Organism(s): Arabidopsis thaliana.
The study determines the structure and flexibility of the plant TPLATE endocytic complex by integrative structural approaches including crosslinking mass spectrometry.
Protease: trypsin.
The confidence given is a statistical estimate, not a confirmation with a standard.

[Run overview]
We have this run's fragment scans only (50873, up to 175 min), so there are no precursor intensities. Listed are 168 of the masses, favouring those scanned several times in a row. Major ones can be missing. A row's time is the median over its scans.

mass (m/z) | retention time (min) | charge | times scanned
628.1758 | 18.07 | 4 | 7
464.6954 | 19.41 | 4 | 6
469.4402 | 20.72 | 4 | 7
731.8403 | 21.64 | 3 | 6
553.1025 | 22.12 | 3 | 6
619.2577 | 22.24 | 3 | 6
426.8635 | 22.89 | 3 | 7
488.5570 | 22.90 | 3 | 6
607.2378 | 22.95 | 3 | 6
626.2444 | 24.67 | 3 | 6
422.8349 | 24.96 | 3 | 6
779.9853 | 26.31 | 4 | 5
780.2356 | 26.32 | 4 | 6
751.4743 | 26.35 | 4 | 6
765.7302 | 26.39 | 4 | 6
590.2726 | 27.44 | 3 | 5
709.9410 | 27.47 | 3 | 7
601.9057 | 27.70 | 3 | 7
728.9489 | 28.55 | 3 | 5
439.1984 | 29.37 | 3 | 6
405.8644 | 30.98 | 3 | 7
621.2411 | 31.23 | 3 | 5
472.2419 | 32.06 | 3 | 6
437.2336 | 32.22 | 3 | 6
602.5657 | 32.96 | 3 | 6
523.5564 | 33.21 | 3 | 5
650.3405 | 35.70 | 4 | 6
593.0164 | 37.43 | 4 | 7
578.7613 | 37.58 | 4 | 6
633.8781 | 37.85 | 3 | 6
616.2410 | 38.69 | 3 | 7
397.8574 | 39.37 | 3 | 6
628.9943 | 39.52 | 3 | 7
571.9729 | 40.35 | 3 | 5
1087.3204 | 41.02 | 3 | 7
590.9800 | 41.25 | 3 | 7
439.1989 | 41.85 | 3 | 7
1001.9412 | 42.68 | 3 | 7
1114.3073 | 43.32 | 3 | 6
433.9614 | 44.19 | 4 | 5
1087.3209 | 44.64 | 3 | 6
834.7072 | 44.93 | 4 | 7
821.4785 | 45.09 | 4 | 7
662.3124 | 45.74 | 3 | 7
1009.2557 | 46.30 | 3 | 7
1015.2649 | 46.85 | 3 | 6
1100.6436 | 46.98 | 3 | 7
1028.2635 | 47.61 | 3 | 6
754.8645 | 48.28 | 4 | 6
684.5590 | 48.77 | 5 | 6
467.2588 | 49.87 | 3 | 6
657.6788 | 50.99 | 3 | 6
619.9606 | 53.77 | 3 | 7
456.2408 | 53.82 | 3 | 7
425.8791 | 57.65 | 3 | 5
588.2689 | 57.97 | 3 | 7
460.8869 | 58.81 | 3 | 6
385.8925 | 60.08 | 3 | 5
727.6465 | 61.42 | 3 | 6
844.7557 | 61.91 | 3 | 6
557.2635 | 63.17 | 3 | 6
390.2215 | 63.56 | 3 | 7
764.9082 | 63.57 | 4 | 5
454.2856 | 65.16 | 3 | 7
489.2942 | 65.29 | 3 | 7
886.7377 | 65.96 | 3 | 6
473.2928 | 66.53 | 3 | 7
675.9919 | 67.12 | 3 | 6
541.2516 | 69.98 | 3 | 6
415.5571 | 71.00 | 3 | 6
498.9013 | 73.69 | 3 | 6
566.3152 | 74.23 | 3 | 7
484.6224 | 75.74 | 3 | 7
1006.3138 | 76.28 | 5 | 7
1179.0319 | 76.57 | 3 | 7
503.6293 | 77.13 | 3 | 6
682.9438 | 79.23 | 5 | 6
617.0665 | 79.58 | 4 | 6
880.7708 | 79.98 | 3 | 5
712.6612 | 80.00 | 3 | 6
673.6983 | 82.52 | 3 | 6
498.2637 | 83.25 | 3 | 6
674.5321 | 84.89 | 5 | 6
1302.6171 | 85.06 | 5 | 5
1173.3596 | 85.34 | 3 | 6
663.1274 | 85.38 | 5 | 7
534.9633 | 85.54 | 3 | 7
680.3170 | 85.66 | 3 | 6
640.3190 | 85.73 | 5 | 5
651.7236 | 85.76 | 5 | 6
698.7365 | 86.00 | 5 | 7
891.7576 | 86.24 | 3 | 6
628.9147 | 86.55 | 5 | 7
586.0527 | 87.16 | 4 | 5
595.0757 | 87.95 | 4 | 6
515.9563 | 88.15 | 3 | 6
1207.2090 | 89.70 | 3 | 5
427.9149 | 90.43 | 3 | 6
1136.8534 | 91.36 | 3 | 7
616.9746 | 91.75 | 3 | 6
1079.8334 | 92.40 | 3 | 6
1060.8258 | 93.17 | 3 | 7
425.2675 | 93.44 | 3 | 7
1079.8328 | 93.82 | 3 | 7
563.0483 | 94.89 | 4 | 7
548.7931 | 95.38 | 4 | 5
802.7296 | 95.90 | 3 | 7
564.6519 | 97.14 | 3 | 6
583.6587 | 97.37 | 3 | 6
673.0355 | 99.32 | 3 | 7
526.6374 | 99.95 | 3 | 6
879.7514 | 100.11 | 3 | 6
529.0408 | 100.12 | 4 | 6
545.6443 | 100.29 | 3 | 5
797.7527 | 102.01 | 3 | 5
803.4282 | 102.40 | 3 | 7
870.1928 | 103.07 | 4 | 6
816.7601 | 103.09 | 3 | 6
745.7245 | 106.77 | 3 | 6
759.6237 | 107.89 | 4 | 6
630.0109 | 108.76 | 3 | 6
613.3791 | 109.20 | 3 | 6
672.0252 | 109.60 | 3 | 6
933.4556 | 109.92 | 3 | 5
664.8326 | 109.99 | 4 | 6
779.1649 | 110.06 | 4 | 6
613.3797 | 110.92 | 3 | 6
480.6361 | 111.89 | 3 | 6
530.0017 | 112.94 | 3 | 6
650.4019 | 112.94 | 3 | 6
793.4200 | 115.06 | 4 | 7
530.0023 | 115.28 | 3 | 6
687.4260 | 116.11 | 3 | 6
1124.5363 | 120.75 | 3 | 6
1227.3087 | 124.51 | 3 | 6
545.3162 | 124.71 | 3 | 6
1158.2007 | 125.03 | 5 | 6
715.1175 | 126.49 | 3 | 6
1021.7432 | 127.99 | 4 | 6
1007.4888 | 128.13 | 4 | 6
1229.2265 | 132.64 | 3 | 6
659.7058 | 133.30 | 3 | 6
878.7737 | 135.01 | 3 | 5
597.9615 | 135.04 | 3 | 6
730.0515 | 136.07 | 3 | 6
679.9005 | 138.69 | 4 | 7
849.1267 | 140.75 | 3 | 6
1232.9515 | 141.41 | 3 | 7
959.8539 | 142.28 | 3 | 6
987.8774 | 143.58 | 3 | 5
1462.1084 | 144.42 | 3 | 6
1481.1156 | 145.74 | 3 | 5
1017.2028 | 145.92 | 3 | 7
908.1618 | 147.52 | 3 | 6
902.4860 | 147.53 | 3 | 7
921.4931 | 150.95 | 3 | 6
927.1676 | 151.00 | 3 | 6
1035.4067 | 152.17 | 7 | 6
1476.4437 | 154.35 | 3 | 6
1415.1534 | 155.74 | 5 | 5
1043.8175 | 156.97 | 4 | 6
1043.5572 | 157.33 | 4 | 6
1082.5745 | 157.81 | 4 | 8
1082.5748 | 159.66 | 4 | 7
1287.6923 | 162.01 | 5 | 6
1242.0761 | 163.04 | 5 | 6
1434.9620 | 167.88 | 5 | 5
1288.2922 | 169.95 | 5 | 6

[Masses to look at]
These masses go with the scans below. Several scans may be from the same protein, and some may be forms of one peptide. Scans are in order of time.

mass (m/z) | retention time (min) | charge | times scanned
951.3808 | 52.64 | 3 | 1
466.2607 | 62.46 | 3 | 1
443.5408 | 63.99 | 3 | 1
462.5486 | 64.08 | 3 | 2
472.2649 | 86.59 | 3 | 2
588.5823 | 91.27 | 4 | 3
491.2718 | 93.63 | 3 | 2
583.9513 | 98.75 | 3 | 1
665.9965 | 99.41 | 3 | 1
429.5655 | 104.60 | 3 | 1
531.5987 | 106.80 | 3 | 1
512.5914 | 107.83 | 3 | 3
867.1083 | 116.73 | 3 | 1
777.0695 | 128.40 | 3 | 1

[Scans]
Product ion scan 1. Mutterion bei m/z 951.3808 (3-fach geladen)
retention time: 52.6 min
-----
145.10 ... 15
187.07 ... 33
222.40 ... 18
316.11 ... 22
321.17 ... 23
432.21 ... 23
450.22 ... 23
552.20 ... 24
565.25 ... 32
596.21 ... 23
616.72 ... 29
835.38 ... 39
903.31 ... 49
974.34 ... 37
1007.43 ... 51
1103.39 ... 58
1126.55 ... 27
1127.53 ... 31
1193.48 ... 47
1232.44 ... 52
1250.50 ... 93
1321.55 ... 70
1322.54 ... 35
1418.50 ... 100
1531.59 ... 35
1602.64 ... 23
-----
Annotation:
mz,ion
321.17,y3 +SSK
450.22,y4 +E
565.25,y5 +D
835.38,y8 +GNV
1007.43,y10 +GD
1193.48,y12 +GE
1250.50,y13 +G
1321.55,y14 +A
903.31,b7
974.34,b8 +A
1103.39,b9 +E
552.20,b9^2
1232.44,b10 +E
616.72,b10^2
1418.50,b12 +GE
1531.59,b13 +I
1602.64,b14 +A
432.21,y4-18
187.07,int EG
316.11,int EEG
Best hit: YH[Carbamidomethyl]EEGDDAEEGEIAGGEGDGNVDESSK
Certainty: 35%
Other possibilities: [Carbamidomethyl]-YHEEGDDAEEGEIAGGEGDGNVDESSK - 15%; YHE[Carbamidomethyl]EGDDAEEGEIAGGEGDGNVDESSK - 5%; YHEE[Carbamidomethyl]GDDAEEGEIAGGEGDGNVDESSK - 5%
The site of the modification is ambiguous.
From: Eukaryotic translation initiation factor 4E-1 (EIF4E1, O23252), if the peptide is right

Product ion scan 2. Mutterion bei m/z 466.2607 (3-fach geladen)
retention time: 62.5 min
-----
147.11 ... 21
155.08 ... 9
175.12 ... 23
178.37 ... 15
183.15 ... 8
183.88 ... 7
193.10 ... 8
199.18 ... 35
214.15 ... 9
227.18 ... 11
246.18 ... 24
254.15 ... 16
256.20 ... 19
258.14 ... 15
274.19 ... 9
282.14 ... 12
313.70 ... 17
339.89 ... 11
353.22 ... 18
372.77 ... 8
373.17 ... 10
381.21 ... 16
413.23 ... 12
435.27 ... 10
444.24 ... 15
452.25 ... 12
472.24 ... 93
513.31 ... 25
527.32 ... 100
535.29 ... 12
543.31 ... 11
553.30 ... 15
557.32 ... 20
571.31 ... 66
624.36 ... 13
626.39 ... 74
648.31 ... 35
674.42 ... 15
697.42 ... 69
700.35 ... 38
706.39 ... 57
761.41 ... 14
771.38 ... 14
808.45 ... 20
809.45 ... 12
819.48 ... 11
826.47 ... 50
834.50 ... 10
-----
Annotation:
mz,ion
147.11,y1 +K
246.18,y2 +V
527.32,y5 +E[Dehydrated]GI
626.39,y6 +V
313.70,y6^2
697.42,y7 +A
826.47,y8 +E
258.14,b2 +KE
373.17,b3 +D
472.24,b4 +V
571.31,b5 +V
700.35,b6 +E
771.38,b7 +A
808.45,y8-18
809.45,y8-17
553.30,b5-18
444.24,a4
543.31,a5
282.14,int AVE[Dehydrated]
381.21,int VE[Dehydrated]GI
Best hit: KEDVVEAVE[Dehydrated]GIVK
Certainty: 85%
Other possibilities: none
From: Transducin/WD40 repeat-like superfamily protein (TWD40-2, F4KIH8)

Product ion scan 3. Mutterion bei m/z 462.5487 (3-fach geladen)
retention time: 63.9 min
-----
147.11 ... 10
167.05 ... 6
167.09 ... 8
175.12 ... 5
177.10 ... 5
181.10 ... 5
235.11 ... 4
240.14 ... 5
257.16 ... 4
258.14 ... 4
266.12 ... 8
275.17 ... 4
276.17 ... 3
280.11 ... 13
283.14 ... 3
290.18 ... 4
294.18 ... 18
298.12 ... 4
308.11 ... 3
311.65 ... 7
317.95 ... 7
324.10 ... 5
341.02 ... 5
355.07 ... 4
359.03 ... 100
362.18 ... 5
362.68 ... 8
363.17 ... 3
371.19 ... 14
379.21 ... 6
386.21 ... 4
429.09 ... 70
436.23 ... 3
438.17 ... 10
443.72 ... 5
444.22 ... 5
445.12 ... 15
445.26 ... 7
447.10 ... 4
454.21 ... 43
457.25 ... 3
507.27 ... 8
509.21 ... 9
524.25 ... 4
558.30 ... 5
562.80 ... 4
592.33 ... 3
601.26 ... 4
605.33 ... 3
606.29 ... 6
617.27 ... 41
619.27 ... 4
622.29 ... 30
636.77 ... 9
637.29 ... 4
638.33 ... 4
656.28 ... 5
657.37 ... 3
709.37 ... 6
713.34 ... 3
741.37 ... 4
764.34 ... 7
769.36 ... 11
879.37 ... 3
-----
Annotation:
mz,ion
147.11,y1 +K
294.18,y2 +F
454.21,y3 +C[Carbamidomethyl]
617.27,y4 +Y
764.34,y5 +F
879.37,y6 +D
601.26,y9^2 +H[Carbamidomethyl]GA
636.77,y10^2 +A
379.21,b3 +LAH[Carbamidomethyl]
436.23,b4 +G
507.27,b5 +A
622.29,b6 +D
311.65,b6^2
769.36,b7 +F
276.17,y2-18
741.37,a7
438.17,int H[Carbamidomethyl]GAD
Best hit: LAH[Carbamidomethyl]GADFYC[Carbamidomethyl]FK
Certainty: 90%
Other possibilities: none
From: Eukaryotic translation initiation factor 4E-1 (EIF4E1, O23252)

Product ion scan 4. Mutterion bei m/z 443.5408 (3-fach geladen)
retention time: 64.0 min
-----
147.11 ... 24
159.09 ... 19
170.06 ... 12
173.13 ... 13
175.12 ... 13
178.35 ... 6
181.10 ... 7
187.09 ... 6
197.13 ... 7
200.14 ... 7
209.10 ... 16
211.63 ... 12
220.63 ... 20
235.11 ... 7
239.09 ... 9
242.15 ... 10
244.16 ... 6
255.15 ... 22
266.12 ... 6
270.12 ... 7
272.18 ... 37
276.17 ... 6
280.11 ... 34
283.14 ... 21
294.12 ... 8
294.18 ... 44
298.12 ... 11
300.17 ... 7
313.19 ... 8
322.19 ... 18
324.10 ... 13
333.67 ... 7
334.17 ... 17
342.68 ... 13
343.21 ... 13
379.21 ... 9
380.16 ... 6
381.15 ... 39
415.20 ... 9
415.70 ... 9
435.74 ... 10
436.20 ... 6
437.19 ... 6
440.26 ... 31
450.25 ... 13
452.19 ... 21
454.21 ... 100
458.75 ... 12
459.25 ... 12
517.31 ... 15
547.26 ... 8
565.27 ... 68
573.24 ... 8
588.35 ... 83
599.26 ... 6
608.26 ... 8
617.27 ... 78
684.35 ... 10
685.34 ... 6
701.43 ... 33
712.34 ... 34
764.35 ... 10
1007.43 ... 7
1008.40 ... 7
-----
Relative to scan 3, this peptide measures about 57.02 Da lighter. The peaks in common include that scan's y1, y2, y3, y4 and y5. Moved by the same mass, divided by the ion's charge: scan 3's b3 to 322.19, b4 to 379.21, b5 to 450.25, b6 to 565.27, b6^2 to 283.14.
Annotation:
mz,ion
147.11,y1 +K
294.18,y2 +F
454.21,y3 +C[Carbamidomethyl]
617.27,y4 +Y
764.35,y5 +F
1007.43,y8 +GAD
608.26,y10^2 +AH
322.19,b3 +LAH
379.21,b4 +G
450.25,b5 +A
565.27,b6 +D
283.14,b6^2
712.34,b7 +F
276.17,y2-18
436.20,y3-18
437.19,y3-17
599.26,y10-18^2
547.26,b6-18
684.35,a7
266.12,int AHG
381.15,int HGAD
Best hit: LAHGADFYC[Carbamidomethyl]FK
Certainty: 99%
Other possibilities: none
From: Eukaryotic translation initiation factor 4E-1 (EIF4E1, O23252)

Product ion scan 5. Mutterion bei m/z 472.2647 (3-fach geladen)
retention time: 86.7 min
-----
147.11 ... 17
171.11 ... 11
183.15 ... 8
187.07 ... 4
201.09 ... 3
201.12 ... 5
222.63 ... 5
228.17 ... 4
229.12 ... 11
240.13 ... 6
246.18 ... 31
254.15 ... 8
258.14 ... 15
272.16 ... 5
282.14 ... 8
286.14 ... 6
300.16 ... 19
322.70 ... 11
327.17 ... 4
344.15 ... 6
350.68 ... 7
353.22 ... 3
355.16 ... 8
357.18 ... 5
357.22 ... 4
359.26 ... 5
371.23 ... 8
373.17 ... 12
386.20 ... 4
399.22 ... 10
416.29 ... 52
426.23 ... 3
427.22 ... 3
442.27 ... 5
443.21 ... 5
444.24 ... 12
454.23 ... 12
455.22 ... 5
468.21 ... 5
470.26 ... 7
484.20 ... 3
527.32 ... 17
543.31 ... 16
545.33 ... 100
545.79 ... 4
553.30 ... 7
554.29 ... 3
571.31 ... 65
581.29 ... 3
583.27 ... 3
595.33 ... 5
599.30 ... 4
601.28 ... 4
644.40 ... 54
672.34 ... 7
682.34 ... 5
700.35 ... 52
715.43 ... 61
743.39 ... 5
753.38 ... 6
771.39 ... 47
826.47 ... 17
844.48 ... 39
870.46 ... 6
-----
Compared with scan 2, this peptide measures about 18.01 Da heavier. Recurring here: that scan's b2, b3, b5, b6, b7, y1 and y2. Moved by the same mass, divided by the ion's charge: scan 2's y5 to 545.33, y6 to 644.40, y6^2 to 322.70, y7 to 715.43, y8 to 844.48.
Annotation:
mz,ion
147.11,y1 +K
246.18,y2 +V
359.26,y3 +I
416.29,y4 +G
545.33,y5 +E
644.40,y6 +V
322.70,y6^2
715.43,y7 +A
844.48,y8 +E
258.14,b2 +KE
373.17,b3 +D
571.31,b5 +VV
700.35,b6 +E
350.68,b6^2
771.39,b7 +A
386.20,b7^2
870.46,b8 +V
228.17,y2-18
527.32,y5-18
826.47,y8-18
240.13,b2-18
355.16,b3-18
454.23,b4-18
553.30,b5-18
682.34,b6-18
753.38,b7-18
427.22,b8-17^2
543.31,a5
743.39,a7
171.11,int AV
187.07,int EG
201.09,int EA
201.12,int VE-28
229.12,int VE
282.14,int VEA-18
286.14,int VEG
300.16,int VEA
344.15,int EDV
357.18,int AVEG
399.22,int VVEA
443.21,int EDVV
Best hit: KEDVVEAVEGIVK
Certainty: 99%
Other possibilities: none
From: Transducin/WD40 repeat-like superfamily protein (TWD40-2, F4KIH8)

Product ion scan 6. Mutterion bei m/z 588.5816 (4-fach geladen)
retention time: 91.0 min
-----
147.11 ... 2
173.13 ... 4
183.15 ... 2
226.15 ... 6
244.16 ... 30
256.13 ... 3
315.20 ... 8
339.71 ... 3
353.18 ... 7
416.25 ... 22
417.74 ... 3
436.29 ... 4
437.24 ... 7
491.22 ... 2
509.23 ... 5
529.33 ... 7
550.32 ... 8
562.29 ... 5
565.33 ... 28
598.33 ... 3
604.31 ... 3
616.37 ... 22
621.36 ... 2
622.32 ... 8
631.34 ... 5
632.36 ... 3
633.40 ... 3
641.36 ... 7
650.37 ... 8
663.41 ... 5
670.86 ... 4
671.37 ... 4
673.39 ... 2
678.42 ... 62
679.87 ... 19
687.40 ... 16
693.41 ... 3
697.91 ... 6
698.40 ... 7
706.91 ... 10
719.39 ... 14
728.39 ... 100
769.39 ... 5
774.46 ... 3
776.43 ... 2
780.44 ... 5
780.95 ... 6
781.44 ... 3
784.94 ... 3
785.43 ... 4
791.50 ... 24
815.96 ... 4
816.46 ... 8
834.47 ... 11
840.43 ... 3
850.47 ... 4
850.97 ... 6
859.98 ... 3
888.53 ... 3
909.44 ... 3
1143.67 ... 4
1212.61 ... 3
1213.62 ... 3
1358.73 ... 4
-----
Annotation: nothing assigned
Best hit: not identified

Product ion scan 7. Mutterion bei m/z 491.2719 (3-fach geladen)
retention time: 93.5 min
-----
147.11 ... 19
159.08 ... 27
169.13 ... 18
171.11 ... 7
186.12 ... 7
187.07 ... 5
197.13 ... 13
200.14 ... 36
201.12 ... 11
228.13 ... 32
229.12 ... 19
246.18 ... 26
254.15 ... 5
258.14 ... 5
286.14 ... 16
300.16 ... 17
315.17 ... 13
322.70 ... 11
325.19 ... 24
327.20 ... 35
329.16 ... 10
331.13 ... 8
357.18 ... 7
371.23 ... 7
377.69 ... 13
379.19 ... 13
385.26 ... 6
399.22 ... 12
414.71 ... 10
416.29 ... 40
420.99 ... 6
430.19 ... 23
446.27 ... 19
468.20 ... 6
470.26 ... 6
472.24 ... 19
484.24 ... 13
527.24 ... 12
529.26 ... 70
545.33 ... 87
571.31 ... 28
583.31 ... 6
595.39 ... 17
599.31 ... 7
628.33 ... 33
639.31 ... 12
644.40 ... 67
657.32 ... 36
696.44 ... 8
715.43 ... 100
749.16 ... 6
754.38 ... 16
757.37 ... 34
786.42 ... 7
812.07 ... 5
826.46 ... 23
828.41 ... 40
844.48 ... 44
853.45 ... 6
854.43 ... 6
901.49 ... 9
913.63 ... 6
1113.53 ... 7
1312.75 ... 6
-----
Compared with scan 5, the neutral mass is about 57.02 Da heavier. Shared peaks include that scan's y1, y2, y4, y5, y6, y6^2, y7 and y8. Shifted by that mass, divided by the ion's charge: that scan's b2 to 315.17, b3 to 430.19, b5 to 628.33, b6 to 757.37, b6^2 to 379.19.
Annotation:
mz,ion
147.11,y1 +K
246.18,y2 +V
416.29,y4 +GI
545.33,y5 +E
644.40,y6 +V
322.70,y6^2
715.43,y7 +A
844.48,y8 +E
186.12,b1 +[Carbamidomethyl]-K
315.17,b2 +E
430.19,b3 +D
529.26,b4 +V
628.33,b5 +V
757.37,b6 +E
379.19,b6^2
828.41,b7 +A
414.71,b7^2
1113.53,b10 +VEG
826.46,y8-18
159.08,int EG-28
171.11,int AV
187.07,int EG
201.12,int VE-28
229.12,int VE
286.14,int VEG
300.16,int VEA
357.18,int AVEG
399.22,int VVEA
Best hit: [Carbamidomethyl]-KEDVVEAVEGIVK
Certainty: 60%
Other possibilities: K[Carbamidomethyl]EDVVEAVEGIVK - 20%
The site of the modification is ambiguous.
From: Transducin/WD40 repeat-like superfamily protein (TWD40-2, F4KIH8), if the peptide is right

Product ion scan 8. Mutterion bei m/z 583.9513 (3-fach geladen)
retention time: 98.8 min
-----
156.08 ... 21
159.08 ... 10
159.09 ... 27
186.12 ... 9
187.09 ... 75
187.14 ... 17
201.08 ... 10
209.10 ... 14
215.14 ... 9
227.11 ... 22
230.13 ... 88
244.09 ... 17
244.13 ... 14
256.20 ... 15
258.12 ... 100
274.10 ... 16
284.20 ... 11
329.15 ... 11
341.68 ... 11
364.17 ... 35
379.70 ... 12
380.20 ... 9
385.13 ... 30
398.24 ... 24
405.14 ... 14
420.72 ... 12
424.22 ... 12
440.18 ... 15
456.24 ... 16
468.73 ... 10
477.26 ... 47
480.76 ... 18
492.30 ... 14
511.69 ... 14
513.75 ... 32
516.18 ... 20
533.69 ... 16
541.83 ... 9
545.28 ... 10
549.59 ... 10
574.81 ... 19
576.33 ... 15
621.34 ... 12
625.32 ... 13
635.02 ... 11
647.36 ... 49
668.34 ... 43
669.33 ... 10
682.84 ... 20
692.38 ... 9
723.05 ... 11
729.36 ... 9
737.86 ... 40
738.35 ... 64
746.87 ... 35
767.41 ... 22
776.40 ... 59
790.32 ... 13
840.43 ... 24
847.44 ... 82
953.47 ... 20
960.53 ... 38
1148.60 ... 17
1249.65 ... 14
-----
Annotation:
mz,ion
156.08,y1 +H
227.11,y2 +A
364.17,y3 +H
477.26,y4 +L
576.33,y5 +V
647.36,y6 +A
776.40,y7 +E
847.44,y8 +A
424.22,y8^2
960.53,y9 +L
480.76,y9^2
1148.60,y11 +GM
574.81,y11^2
1249.65,y12 +T
625.32,y12^2
682.84,y13^2 +D
746.87,y14^2 +Q
258.12,b2 +AW
790.32,b7
209.10,y2-18
379.70,y7-18^2
737.86,y14-18^2
738.35,y14-17^2
230.13,a2
159.08,int TG
201.08,int AE
244.09,int QD
274.10,int DTG
284.20,int AVL
405.14,int DTGM
159.09,Imm-W
Best hit: AWQDTGMLAEAVLHAH
Certainty: 99%
Other possibilities: none
From: Transducin/WD40 repeat-like superfamily protein (TWD40-2, F4KIH8)

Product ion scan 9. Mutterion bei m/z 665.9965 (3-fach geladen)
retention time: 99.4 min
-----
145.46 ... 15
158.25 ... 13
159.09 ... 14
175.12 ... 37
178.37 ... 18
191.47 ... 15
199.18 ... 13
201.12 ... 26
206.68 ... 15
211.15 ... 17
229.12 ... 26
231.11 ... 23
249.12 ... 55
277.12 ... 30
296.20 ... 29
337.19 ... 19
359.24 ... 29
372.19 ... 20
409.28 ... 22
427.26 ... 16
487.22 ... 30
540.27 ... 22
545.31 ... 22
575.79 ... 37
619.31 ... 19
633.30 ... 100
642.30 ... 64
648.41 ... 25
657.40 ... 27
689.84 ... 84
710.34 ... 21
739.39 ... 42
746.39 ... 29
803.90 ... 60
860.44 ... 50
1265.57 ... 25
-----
Annotation:
mz,ion
175.12,y1 +R
359.24,y3 +IA
545.31,y5 +AD
739.39,y7 +GH
540.27,y11^2
575.79,y12^2 +A
1265.57,y13 +D
633.30,y13^2
689.84,y14^2 +I
746.39,y15^2 +L
803.90,y16^2 +D
860.44,y17^2 +L
277.12,b2 +EF
372.19,b3-18
487.22,b4-18
249.12,a2
201.12,int LD-28
229.12,int LD
Best hit: EFLDLIDAAD[Dehydrated]ATGHADIAR
Certainty: 60%
Other possibilities: EFLDLIDAADAT[Dehydrated]GHADIAR - 25%
The site of the modification is ambiguous.
From: Transducin/WD40 repeat-like superfamily protein (TWD40-2, F4KIH8)

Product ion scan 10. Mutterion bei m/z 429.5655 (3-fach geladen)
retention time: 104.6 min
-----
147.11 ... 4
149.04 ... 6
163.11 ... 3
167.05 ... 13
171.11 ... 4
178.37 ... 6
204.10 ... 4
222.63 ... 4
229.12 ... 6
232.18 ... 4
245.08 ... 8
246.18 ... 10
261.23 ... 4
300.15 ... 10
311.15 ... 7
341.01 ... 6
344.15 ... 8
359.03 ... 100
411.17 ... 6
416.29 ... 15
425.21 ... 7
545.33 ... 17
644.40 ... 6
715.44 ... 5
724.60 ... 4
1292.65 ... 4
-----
Compared with scan 5, this peptide measures about 128.10 Da lighter. Shared peaks include that scan's y1, y2, y4, y5, y6 and y7. Moved by the same mass: that scan's b3 to 245.08 (b2 here).
Annotation:
mz,ion
147.11,y1 +K
246.18,y2 +V
416.29,y4 +GI
545.33,y5 +E
644.40,y6 +V
715.44,y7 +A
245.08,b2 +ED
344.15,b3 +V
425.21,b4-18
300.15,int VEA
Best hit: EDVVEAVEGIVK
Certainty: 99%
Other possibilities: none
From: Transducin/WD40 repeat-like superfamily protein (TWD40-2, F4KIH8)

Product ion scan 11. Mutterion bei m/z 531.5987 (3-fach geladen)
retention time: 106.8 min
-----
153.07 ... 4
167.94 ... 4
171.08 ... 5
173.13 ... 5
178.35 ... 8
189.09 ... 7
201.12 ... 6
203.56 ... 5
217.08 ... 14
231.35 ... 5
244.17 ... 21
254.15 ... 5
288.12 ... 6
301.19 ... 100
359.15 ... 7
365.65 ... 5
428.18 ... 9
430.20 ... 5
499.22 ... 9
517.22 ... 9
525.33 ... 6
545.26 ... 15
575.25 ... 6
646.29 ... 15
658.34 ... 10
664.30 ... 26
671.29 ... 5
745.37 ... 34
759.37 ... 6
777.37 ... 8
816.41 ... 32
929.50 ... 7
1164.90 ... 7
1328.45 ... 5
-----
Annotation:
mz,ion
244.17,y2 +PK
545.26,y4 +E[Carbamidomethyl]D
658.34,y5 +L
745.37,y6 +S
816.41,y7 +A
929.50,y8 +L
217.08,b2 +TD
288.12,b3 +A
359.15,b4 +A
517.22,b6 +SA
664.30,b7 +F
777.37,b8 +L
428.18,b5-18
499.22,b6-18
646.29,b7-18
759.37,b8-18
189.09,a2
173.13,int SL-28
201.12,int SL
Best hit: TDAASAFLASLE[Carbamidomethyl]DPK
Certainty: 45%
Other possibilities: TDAASAFLASLED[Carbamidomethyl]PK - 25%; TDAASAFLASLEDPK[Carbamidomethyl] - 5%
The site of the modification is ambiguous.
From: Transducin/WD40 repeat-like superfamily protein (TWD40-2, F4KIH8), if the peptide is right

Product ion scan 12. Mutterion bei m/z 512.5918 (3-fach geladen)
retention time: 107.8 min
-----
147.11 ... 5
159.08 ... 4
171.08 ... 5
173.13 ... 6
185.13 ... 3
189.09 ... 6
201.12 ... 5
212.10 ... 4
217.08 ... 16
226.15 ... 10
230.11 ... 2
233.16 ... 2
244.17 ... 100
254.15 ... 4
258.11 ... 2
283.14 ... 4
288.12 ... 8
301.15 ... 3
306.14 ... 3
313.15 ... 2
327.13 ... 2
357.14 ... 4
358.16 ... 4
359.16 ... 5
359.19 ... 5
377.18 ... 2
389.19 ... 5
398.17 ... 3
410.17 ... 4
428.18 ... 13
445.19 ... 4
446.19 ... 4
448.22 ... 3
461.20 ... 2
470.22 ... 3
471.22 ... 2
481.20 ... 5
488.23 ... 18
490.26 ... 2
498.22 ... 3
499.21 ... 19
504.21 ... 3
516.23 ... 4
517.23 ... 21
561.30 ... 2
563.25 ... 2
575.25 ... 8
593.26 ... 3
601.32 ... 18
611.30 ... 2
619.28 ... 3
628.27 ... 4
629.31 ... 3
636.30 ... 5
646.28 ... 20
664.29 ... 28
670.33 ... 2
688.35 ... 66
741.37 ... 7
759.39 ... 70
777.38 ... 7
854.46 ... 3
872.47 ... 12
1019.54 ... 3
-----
Annotation:
mz,ion
147.11,y1 +K
244.17,y2 +P
359.19,y3 +D
488.23,y4 +E
601.32,y5 +L
688.35,y6 +S
759.39,y7 +A
872.47,y8 +L
1019.54,y9 +F
217.08,b2 +TD
288.12,b3 +A
359.16,b4 +A
446.19,b5 +S
517.23,b6 +A
664.29,b7 +F
777.38,b8 +L
226.15,y2-18
470.22,y4-18
670.33,y6-18
741.37,y7-18
854.46,y8-18
428.18,b5-18
499.21,b6-18
646.28,b7-18
189.09,a2
636.30,a7
159.08,int AS
173.13,int SL-28
185.13,int LA
201.12,int SL
212.10,int AAS-18
230.11,int AAS
258.11,int DAA
301.15,int AASA
306.14,int SAF
358.16,int LED
377.18,int ASAF
445.19,int SLED
Best hit: TDAASAFLASLEDPK
Certainty: 99%
Other possibilities: none
From: Transducin/WD40 repeat-like superfamily protein (TWD40-2, F4KIH8)

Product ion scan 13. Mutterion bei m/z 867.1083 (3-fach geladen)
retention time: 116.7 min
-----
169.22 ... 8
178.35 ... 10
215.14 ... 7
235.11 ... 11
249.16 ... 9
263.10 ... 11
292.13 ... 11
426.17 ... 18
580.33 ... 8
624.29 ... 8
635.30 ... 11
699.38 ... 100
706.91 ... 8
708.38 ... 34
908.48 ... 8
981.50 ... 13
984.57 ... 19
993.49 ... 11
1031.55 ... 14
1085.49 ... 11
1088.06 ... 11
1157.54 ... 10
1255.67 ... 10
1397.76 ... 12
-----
Annotation:
mz,ion
984.57,y9
1397.76,y12 +HYI
981.50,y18^2
263.10,b2 +DF
426.17,b3 +Y
1085.49,b19^2
235.11,a2
292.13,int YAG
Best hit: DFYIVGESYAGHYIPQLSEAIVK
Certainty: 90%
Other possibilities: none
From: Serine carboxypeptidase-like 29 (SCPL29, Q949Q7)

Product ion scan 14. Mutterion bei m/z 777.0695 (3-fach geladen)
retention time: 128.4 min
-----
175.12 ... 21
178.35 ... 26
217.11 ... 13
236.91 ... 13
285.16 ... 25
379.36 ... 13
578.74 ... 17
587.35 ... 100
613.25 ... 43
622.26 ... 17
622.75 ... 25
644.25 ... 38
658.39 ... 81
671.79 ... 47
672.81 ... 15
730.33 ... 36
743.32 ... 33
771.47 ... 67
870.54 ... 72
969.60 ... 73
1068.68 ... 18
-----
Annotation:
mz,ion
175.12,y1 +R
587.35,y5
658.39,y6 +A
771.47,y7 +L
870.54,y8 +V
969.60,y9 +V
1068.68,y10 +V
285.16,b2 +[Carbamidomethyl]-VQ
644.25,b5 +DDE
743.32,b6 +V
Best hit: [Carbamidomethyl]-VQDDEVGDGTTSVVVLAGELLR
Certainty: 35%
Other possibilities: none
From: T-complex protein 1 subunit beta (CCT2, Q940P8), if the peptide is right

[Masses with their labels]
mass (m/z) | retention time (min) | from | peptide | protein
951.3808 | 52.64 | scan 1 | YH[Carbamidomethyl]EEGDDAEEGEIAGGEGDGNVDESSK (only a guess) | EIF4E1, if the peptide is right
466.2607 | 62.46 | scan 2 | KEDVVEAVE[Dehydrated]GIVK | TWD40-2
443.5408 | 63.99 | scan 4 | LAHGADFYC[Carbamidomethyl]FK | EIF4E1
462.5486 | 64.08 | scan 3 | LAH[Carbamidomethyl]GADFYC[Carbamidomethyl]FK | EIF4E1
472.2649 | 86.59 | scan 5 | KEDVVEAVEGIVK | TWD40-2
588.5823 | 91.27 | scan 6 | unknown | -
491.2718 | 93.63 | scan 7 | [Carbamidomethyl]-KEDVVEAVEGIVK (uncertain) | TWD40-2, if the peptide is right
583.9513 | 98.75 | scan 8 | AWQDTGMLAEAVLHAH | TWD40-2
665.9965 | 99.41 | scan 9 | EFLDLIDAAD[Dehydrated]ATGHADIAR (site uncertain) | TWD40-2
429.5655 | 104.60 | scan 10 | EDVVEAVEGIVK | TWD40-2
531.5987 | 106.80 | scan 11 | TDAASAFLASLE[Carbamidomethyl]DPK (only a guess) | TWD40-2, if the peptide is right
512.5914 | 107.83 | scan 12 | TDAASAFLASLEDPK | TWD40-2
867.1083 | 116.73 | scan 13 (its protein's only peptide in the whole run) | DFYIVGESYAGHYIPQLSEAIVK | SCPL29 (rests on one peptide)
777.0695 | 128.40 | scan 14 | [Carbamidomethyl]-VQDDEVGDGTTSVVVLAGELLR (only a guess) | CCT2, if the peptide is right

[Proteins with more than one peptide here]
- Scans 2, 5, 8, 9, 10 and 12: 5 peptides of Transducin/WD40 repeat-like superfamily protein (TWD40-2, F4KIH8). These scans cover residues 998-1010, 1014-1032, 1101-1116 and 1146-1160 of its 1377 residues. Scans 7 and 11 may belong here too.